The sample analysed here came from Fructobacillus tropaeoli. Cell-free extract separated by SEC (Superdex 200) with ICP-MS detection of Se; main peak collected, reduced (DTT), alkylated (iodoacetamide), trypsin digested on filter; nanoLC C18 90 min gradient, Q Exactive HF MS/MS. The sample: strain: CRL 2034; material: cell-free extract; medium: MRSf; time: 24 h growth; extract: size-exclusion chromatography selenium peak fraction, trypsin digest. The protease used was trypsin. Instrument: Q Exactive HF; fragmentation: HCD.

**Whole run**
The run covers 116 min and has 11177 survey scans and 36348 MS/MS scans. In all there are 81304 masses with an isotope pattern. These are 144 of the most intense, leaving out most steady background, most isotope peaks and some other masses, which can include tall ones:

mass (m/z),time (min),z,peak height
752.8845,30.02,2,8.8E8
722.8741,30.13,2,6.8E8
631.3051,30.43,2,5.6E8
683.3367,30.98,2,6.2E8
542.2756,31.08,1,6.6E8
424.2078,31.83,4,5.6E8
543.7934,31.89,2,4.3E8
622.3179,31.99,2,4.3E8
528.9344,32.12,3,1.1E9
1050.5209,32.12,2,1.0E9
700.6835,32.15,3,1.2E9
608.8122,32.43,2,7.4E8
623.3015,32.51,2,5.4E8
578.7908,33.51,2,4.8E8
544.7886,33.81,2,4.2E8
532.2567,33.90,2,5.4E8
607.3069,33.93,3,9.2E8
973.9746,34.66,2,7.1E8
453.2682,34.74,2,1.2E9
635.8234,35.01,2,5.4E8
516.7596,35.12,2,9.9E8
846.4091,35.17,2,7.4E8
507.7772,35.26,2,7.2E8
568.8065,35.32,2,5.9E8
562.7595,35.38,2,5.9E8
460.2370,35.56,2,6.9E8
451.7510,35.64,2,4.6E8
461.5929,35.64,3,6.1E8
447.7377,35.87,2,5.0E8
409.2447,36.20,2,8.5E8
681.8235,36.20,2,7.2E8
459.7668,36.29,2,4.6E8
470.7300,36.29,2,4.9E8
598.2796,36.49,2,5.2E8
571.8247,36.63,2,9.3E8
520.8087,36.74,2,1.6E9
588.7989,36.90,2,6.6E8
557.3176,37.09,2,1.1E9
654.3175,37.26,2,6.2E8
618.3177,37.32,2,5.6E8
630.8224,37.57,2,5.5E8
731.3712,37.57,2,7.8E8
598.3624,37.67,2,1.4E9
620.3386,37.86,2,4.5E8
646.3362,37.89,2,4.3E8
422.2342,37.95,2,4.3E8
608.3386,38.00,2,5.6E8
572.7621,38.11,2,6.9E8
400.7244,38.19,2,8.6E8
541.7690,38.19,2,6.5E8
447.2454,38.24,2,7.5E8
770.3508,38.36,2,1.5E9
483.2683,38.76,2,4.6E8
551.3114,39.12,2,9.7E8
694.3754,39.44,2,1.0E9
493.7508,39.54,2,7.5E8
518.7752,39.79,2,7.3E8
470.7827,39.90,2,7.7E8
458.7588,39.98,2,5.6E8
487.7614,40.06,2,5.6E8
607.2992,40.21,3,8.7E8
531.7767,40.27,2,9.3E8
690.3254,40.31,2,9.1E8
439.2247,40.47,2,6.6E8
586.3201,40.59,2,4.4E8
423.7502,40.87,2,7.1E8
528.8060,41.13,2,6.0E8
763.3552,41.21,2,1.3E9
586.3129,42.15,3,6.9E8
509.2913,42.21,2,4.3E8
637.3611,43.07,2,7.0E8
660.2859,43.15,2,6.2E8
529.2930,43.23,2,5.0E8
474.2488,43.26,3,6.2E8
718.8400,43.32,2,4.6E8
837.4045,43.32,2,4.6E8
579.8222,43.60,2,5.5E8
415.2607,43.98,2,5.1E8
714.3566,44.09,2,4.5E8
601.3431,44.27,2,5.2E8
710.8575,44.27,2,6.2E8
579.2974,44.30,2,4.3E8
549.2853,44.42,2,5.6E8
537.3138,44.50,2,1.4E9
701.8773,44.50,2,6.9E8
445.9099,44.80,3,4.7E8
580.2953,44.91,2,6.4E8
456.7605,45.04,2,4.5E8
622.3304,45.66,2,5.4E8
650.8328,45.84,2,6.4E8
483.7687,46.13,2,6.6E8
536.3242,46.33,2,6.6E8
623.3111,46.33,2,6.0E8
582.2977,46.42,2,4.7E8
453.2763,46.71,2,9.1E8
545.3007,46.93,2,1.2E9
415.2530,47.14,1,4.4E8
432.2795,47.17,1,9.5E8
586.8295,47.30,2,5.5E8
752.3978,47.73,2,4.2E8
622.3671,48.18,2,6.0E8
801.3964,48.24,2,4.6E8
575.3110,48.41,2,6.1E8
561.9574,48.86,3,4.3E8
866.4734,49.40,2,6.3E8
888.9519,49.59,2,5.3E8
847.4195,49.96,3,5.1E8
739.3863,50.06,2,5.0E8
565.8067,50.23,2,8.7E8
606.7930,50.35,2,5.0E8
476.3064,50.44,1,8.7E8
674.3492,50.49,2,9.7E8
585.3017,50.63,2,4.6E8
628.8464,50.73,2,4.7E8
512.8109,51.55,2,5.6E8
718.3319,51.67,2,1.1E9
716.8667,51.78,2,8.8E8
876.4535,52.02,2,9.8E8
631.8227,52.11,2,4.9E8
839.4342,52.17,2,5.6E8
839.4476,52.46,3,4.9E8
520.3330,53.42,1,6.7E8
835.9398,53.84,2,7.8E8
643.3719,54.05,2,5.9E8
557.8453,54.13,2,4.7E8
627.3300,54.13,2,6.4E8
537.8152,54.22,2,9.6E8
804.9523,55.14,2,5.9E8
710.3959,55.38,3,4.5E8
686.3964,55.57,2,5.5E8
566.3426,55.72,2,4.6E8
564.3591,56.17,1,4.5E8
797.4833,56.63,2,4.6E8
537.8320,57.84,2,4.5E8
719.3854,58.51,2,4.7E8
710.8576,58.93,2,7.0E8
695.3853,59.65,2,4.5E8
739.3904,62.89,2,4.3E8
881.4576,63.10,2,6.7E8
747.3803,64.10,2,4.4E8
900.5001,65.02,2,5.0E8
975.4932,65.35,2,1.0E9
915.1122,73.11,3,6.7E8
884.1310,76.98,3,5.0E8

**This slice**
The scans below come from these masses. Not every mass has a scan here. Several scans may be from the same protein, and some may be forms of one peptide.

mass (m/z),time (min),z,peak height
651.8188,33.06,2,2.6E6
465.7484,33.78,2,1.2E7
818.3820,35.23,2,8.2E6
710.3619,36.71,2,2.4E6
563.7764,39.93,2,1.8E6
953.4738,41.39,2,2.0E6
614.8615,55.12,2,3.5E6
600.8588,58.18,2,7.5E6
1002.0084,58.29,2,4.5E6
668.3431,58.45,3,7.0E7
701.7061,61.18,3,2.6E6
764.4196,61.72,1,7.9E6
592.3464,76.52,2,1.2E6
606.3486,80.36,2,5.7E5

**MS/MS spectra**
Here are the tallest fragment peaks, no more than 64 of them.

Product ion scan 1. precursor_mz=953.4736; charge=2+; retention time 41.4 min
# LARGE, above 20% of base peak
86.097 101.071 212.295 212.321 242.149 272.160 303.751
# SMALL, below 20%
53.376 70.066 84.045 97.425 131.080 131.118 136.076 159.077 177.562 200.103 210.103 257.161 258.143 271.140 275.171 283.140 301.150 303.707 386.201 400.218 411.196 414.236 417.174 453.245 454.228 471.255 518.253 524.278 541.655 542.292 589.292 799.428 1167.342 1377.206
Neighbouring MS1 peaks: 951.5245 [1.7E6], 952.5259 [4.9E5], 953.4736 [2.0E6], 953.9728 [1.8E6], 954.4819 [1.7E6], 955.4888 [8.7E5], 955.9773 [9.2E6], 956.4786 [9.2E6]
Call: unidentified

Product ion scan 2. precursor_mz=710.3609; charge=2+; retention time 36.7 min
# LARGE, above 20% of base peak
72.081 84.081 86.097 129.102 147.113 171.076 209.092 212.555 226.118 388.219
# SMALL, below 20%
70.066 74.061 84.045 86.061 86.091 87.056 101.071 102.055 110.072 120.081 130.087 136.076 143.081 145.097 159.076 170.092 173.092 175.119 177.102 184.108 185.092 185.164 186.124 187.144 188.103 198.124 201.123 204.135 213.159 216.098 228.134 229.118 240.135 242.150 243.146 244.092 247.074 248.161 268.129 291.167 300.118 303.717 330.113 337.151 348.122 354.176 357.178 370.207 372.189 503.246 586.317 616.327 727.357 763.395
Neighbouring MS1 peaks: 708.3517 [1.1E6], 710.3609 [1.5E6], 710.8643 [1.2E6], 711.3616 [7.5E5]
Call: NKEGEVFLDPSGK
How sure: confident
Could also be: -
Annotation: 147.113 is y1 | 204.135 is y2 | 291.167 is y3 | 388.219 is y4 | 503.246 is y5 | 616.327 is y6 | 763.395 is y7 | 243.146 is b2 | 372.189 is b3 | 129.102 is y1-H2O | 130.087 is y1-NH3 | 186.124 is y2-H2O | 370.207 is y4-H2O | 226.118 is b2-NH3 | 354.176 is b3-H2O | 87.056 is a1 | 185.092 is int. PS | 201.123 is int. EV-CO | 229.118 is int. EV | 300.118 is int. DPS | 70.066 is P immonium | 72.081 is V immonium | 84.045 is E-H2O immonium | 84.081 is K-NH3 immonium | 86.097 is L/I immonium | 102.055 is E immonium | 120.081 is F immonium

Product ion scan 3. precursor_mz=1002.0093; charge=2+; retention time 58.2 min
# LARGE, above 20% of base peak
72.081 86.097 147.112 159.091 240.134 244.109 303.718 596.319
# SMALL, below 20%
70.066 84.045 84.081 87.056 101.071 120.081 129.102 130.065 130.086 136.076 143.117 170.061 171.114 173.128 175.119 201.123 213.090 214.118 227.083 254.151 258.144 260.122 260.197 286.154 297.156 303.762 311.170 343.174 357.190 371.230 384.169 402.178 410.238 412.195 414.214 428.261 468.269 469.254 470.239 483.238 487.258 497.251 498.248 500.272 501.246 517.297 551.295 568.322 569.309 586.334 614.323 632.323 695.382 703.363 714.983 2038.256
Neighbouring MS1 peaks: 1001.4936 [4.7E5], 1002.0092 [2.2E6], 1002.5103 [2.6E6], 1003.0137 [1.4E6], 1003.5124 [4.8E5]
Call: WGIGTVVSVTGDQADQELK
How sure: confident
Could also be: -
Annotation: 147.112 is y1 | 260.197 is y2 | 517.297 is y4 | 632.323 is y5 | 703.363 is y6 | 244.109 is b2 | 357.190 is b3 | 414.214 is b4 | 614.323 is b6 | 129.102 is y1-H2O | 130.086 is y1-NH3 | 371.230 is y3-H2O | 500.272 is y4-NH3 | 497.251 is b5-H2O | 596.319 is b6-H2O | 695.382 is b7-H2O | 586.334 is a6 | 143.117 is int. GI-CO | 171.114 is int. GI | 173.128 is int. TV-CO | 201.123 is int. TV | 240.134 is int. GTV-H2O | 258.144 is int. GTV | 72.081 is V immonium | 84.045 is E-H2O immonium | 84.081 is K-NH3 immonium | 86.097 is L/I immonium | 101.071 is Q immonium | 159.091 is W immonium

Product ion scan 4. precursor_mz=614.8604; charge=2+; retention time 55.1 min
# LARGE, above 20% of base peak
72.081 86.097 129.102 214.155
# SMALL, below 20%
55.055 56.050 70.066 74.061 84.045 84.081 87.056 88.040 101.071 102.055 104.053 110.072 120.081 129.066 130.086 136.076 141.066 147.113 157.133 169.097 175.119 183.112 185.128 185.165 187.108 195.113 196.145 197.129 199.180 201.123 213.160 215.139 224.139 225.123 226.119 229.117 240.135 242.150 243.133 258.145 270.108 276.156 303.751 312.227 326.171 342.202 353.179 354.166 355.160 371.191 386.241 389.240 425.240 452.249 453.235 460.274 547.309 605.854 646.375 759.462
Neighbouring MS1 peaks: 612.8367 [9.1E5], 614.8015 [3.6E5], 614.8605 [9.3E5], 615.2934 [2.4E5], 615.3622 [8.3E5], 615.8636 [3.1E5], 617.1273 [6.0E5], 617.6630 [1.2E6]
Call: QLEVIVSALEK
How sure: confident
Could also be: -
Annotation: 147.113 is y1 | 276.156 is y2 | 389.240 is y3 | 460.274 is y4 | 547.309 is y5 | 646.375 is y6 | 759.462 is y7 | 242.150 is b2 | 371.191 is b3 | 129.102 is y1-H2O | 130.086 is y1-NH3 | 258.145 is y2-H2O | 224.139 is b2-H2O | 225.123 is b2-NH3 | 353.179 is b3-H2O | 354.166 is b3-NH3 | 452.249 is b4-H2O | 453.235 is b4-NH3 | 101.071 is a1 | 214.155 is a2 | 605.854 is precursor-H2O^2 | 157.133 is int. AL-CO | 169.097 is int. VS-H2O | 185.128 is int. AL | 185.165 is int. VI-CO | 187.108 is int. VS | 201.123 is int. EV-CO | 213.160 is int. VI | 215.139 is int. LE-CO | 229.117 is int. EV | 243.133 is int. LE | 312.227 is int. VIV | 342.202 is int. LEV | 72.081 is V immonium | 84.045 is E-H2O immonium | 84.081 is K-NH3 immonium | 86.097 is L/I immonium | 102.055 is E immonium

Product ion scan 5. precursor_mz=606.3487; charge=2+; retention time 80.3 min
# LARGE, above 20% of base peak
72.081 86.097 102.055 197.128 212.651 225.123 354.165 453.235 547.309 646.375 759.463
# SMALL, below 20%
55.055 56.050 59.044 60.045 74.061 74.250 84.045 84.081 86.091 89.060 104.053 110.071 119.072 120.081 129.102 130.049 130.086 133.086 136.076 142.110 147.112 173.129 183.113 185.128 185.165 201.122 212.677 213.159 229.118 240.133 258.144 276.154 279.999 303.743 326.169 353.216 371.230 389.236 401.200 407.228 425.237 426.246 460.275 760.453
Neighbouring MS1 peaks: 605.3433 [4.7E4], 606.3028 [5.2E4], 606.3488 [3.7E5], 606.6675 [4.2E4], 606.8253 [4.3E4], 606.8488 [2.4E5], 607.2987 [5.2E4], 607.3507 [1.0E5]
Against scan 4, this peptide measures about 17.02 Da lighter. Shared peaks include that scan's y1, y2, y3, y4, y5, y6 and y7. Moved by the same mass: that scan's b2 to 225.123, b3 to 354.165.
Call: [Gln->pyro-Glu]-QLEVIVSALEK
How sure: confident
Could also be: -
Annotation: 147.112 is y1 | 276.154 is y2 | 389.236 is y3 | 460.275 is y4 | 547.309 is y5 | 646.375 is y6 | 759.463 is y7 | 225.123 is b2 | 354.165 is b3 | 453.235 is b4 | 129.102 is y1-H2O | 130.086 is y1-NH3 | 258.144 is y2-H2O | 371.230 is y3-H2O | 84.045 is a1 | 197.128 is a2 | 326.169 is a3 | 425.237 is a4 | 185.128 is int. AL | 185.165 is int. VI-CO | 201.122 is int. EV-CO | 213.159 is int. VI | 229.118 is int. EV | 401.200 is int. SALE | 60.045 is S immonium | 72.081 is V immonium | 84.081 is K-NH3 immonium | 86.097 is L/I immonium | 102.055 is E immonium

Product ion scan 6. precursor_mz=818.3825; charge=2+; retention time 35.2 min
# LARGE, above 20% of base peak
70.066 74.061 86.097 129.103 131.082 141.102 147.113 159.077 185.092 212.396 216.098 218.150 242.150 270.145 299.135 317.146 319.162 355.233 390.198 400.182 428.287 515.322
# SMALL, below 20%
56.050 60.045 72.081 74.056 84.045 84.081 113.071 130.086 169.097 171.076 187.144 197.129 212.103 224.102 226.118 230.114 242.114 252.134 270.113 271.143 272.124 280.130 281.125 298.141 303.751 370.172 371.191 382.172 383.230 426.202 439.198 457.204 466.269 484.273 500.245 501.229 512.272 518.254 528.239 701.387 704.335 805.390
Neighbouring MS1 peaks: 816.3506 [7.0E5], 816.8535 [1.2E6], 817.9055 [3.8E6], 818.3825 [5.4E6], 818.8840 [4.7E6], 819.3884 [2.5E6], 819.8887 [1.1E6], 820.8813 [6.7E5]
Call: SAGTTGAEGVTWQAGDK
How sure: confident
Could also be: -
Annotation: 147.113 is y1 | 319.162 is y3 | 390.198 is y4 | 518.254 is y5 | 704.335 is y6 | 805.390 is y7 | 159.077 is b2 | 216.098 is b3 | 317.146 is b4 | 129.103 is y1-H2O | 130.086 is y1-NH3 | 500.245 is y5-H2O | 501.229 is y5-NH3 | 299.135 is b4-H2O | 400.182 is b5-H2O | 457.204 is b6-H2O | 528.239 is b7-H2O | 60.045 is a1 | 131.082 is a2 | 212.103 is int. AGT-H2O | 230.114 is int. AGT | 72.081 is V immonium | 74.061 is T immonium | 84.045 is E-H2O immonium | 84.081 is K-NH3 immonium

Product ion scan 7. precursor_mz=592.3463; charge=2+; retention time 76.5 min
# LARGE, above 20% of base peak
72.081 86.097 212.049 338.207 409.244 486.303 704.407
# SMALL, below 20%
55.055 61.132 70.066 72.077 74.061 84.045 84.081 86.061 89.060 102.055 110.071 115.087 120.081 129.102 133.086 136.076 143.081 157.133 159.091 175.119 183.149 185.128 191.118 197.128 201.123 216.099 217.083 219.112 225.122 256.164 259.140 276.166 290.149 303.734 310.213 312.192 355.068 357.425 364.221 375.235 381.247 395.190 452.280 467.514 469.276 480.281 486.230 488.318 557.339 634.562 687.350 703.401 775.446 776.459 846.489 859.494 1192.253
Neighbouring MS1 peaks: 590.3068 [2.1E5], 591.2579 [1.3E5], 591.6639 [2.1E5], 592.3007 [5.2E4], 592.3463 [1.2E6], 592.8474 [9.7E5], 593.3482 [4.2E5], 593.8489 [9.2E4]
Call: [Gln->pyro-Glu]-QLLAAFAPITR
How sure: confident
Could also be: -
Annotation: 175.119 is y1 | 276.166 is y2 | 486.303 is y4 | 557.339 is y5 | 704.407 is y6 | 775.446 is y7 | 846.489 is y8 | 225.122 is b2 | 338.207 is b3 | 409.244 is b4 | 480.281 is b5 | 259.140 is y2-NH3 | 469.276 is y4-NH3 | 84.045 is a1 | 197.128 is a2 | 310.213 is a3 | 381.247 is a4 | 115.087 is int. AA-CO | 143.081 is int. AA | 157.133 is int. LA-CO | 185.128 is int. LA | 191.118 is int. AF-CO | 219.112 is int. AF | 256.164 is int. LAA | 290.149 is int. AAF | 312.192 is int. PIT | 70.066 is P immonium | 74.061 is T immonium | 86.097 is L/I immonium | 120.081 is F immonium

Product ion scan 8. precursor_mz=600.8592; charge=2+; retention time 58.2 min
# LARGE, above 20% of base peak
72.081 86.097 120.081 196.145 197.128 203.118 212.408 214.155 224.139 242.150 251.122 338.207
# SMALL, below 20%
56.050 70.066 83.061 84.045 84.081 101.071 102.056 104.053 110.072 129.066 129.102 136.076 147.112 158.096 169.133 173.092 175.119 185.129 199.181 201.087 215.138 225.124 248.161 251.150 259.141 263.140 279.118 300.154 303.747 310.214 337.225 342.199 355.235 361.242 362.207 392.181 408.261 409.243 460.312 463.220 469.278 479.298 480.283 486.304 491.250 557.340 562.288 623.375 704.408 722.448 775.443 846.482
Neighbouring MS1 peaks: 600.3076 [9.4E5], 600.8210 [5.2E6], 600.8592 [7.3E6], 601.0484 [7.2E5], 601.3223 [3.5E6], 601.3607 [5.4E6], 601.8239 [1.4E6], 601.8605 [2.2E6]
Against scan 7, this peptide measures about 17.03 Da heavier. Shared peaks include scan 7's y1, y4, y5, y6, y7 and y8. Moved by the same mass: scan 7's b2 to 242.150, b3 to 355.235.
Call: QLLAAFAPITR
How sure: confident
Could also be: -
Annotation: 175.119 is y1 | 486.304 is y4 | 557.340 is y5 | 704.408 is y6 | 775.443 is y7 | 846.482 is y8 | 480.283 is y9^2 | 242.150 is b2 | 355.235 is b3 | 259.141 is y2-NH3 | 469.278 is y4-NH3 | 224.139 is b2-H2O | 225.124 is b2-NH3 | 337.225 is b3-H2O | 338.207 is b3-NH3 | 408.261 is b4-H2O | 409.243 is b4-NH3 | 479.298 is b5-H2O | 101.071 is a1 | 214.155 is a2 | 185.129 is int. LA | 197.128 is int. IT-H2O | 215.138 is int. IT | 70.066 is P immonium | 84.045 is Q-NH3 immonium | 86.097 is L/I immonium | 120.081 is F immonium
Probable second peptide in the scan: FMAEVYVLTK/2 at m/z 600.82, with 147.112 is y1 | 248.161 is y2 | 279.118 is b2 | 361.242 is y3 | 460.312 is y4 | 623.375 is y5 | 722.448 is y6

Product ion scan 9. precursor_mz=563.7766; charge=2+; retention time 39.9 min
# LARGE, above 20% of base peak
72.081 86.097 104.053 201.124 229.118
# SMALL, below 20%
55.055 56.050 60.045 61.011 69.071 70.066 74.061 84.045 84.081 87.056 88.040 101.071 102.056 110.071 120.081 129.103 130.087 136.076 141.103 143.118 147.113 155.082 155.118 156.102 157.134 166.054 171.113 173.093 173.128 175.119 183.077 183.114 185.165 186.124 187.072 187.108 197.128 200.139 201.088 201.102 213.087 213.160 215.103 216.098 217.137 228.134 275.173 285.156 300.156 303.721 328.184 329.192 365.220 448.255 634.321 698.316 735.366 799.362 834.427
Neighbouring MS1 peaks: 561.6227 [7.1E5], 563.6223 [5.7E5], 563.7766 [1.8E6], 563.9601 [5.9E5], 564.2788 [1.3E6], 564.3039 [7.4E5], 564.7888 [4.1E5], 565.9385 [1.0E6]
Call: DIVTGEM[Oxidation]FAK
How sure: confident
Could also be: -
Annotation: 147.113 is y1 | 365.220 is y3 | 698.316 is y6 | 799.362 is y7 | 229.118 is b2 | 328.184 is b3 | 129.103 is y1-H2O | 130.087 is y1-NH3 | 200.139 is y2-H2O | 448.255 is y4-CH4SO | 634.321 is y6-CH4SO | 735.366 is y7-CH4SO | 88.040 is a1 | 201.124 is a2 | 185.165 is int. IV-CO | 187.072 is int. GE | 213.160 is int. IV | 72.081 is V immonium | 74.061 is T immonium | 84.045 is E-H2O immonium | 84.081 is K-NH3 immonium | 86.097 is L/I immonium | 102.056 is E immonium | 104.053 is M immonium | 120.081 is F immonium

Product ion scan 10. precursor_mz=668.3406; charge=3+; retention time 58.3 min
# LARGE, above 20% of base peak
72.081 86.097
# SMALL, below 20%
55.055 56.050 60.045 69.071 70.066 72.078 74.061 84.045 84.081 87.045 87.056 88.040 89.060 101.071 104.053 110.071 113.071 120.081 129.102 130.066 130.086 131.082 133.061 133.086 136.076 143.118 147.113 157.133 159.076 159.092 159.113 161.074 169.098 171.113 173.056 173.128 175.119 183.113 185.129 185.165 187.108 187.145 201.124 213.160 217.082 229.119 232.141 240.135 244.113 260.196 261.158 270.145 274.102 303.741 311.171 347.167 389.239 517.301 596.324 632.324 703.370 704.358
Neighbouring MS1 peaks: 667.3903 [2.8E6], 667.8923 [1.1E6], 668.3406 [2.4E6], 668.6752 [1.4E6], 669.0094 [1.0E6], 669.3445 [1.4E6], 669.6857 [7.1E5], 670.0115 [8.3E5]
The same neutral mass as scan 3, in a different charge state and at about the same time. Shared peaks include scan 3's b2, y1, y2, y4, y5 and y6.
Call: WGIGTVVSVTGDQADQELK
How sure: probable
Could also be: -
Annotation: 147.113 is y1 | 74.061 is y1^2 | 260.196 is y2 | 389.239 is y3 | 517.301 is y4 | 632.324 is y5 | 703.370 is y6 | 244.113 is b2 | 129.102 is y1-H2O | 130.086 is y1-NH3 | 596.324 is b6-H2O | 131.082 is int. GT-CO | 143.118 is int. GI-CO | 159.076 is int. GT | 159.113 is int. VS-CO | 169.098 is int. VS-H2O | 171.113 is int. GI | 173.056 is int. GD | 173.128 is int. TV-CO | 183.113 is int. TV-H2O | 187.108 is int. VS | 201.124 is int. TV | 274.102 is int. TGD | 60.045 is S immonium | 72.081 is V immonium | 84.045 is E-H2O immonium | 84.081 is K-NH3 immonium | 86.097 is L/I immonium | 88.040 is D immonium | 101.071 is Q immonium | 159.092 is W immonium

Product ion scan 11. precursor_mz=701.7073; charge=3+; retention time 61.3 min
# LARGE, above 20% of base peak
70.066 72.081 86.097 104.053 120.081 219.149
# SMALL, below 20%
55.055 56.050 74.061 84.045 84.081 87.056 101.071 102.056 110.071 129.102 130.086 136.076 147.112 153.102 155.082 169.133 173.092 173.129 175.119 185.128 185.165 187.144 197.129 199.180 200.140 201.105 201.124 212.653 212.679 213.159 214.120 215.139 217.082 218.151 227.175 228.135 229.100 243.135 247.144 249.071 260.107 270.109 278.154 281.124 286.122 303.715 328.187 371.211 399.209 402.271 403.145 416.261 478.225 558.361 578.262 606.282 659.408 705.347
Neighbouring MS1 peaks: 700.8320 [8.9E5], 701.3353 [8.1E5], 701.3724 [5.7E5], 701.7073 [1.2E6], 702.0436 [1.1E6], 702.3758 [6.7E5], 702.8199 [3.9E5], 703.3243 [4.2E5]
Call: GDRPLETALTDFQTGVALAK
How sure: probable
Could also be: -
Annotation: 147.112 is y1 | 74.061 is y1^2 | 218.151 is y2 | 402.271 is y4 | 558.361 is y6 | 659.408 is y7 | 129.102 is y1-H2O | 130.086 is y1-NH3 | 200.140 is y2-H2O | 201.124 is y2-NH3 | 155.082 is int. TA-H2O | 173.092 is int. TA | 185.128 is int. AL | 187.144 is int. LT-CO | 197.129 is int. LT-H2O | 215.139 is int. LT | 217.082 is int. TD | 228.135 is int. GVA | 243.135 is int. LE | 70.066 is P immonium | 72.081 is V immonium | 84.045 is E-H2O immonium | 84.081 is K-NH3 immonium | 86.097 is L/I immonium | 101.071 is Q immonium | 102.056 is E immonium | 120.081 is F immonium

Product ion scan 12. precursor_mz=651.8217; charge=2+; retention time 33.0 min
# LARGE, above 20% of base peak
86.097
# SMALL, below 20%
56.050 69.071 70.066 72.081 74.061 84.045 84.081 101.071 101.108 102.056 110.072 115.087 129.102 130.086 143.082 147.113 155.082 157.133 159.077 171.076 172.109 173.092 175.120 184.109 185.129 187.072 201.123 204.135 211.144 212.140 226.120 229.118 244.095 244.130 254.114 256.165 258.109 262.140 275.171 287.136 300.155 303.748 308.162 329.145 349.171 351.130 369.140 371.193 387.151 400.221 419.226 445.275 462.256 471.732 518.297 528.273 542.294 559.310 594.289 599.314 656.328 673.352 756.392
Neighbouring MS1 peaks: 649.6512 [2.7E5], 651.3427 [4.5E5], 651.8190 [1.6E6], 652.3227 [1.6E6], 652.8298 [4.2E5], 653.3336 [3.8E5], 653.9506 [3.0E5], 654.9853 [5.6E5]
Call: AADAADAAVTNANK
How sure: unlikely
Could also be: -
Annotation: 147.113 is y1 | 143.082 is b2 | 258.109 is b3 | 329.145 is b4 | 129.102 is y1-H2O | 130.086 is y1-NH3 | 244.130 is y2-NH3 | 115.087 is a2 | 72.081 is V immonium | 74.061 is T immonium | 84.081 is K-NH3 immonium | 101.108 is K immonium

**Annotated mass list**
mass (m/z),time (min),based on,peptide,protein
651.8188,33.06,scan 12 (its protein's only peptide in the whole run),AADAADAAVTNANK (only a guess),"Chromosome segregation ATPase Smc (Smc) (A0ABN9YN54), if the peptide is right (rests on one peptide)"
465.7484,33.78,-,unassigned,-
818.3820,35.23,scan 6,SAGTTGAEGVTWQAGDK,pcrA
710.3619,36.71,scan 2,NKEGEVFLDPSGK,DUF448 family (YlxR) (A0A3F3H0C3)
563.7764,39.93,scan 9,DIVTGEM[Oxidation]FAK,DUF448 family (YlxR) (A0A3F3H0C3)
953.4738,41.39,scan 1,unassigned,-
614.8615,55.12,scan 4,QLEVIVSALEK,xseB
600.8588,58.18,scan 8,QLLAAFAPITR,pcrA
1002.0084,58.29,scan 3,WGIGTVVSVTGDQADQELK,pcrA
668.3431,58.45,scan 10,WGIGTVVSVTGDQADQELK,pcrA
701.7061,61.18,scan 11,GDRPLETALTDFQTGVALAK,xseB
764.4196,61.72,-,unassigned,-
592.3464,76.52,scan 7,[Gln->pyro-Glu]-QLLAAFAPITR,pcrA
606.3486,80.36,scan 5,[Gln->pyro-Glu]-QLEVIVSALEK,xseB

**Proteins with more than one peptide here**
- Scans 2 and 9: 2 peptides of DUF448 family (YlxR) (FTRO_0011410, A0A3F3H0C3). These scans cover residues 11-20 and 29-41 of its 99 residues.
- Scans 3, 6, 7, 8 and 10: 3 peptides of ATP-dependent DNA helicase (pcrA, A0A3F3H0D4). These scans cover residues 687-703, 709-727 and 737-747 of its 749 residues.
- Scans 4, 5 and 11: 2 peptides of Exodeoxyribonuclease 7 small subunit (xseB, A0A3F3H266). These scans cover residues 13-43 of its 75 residues.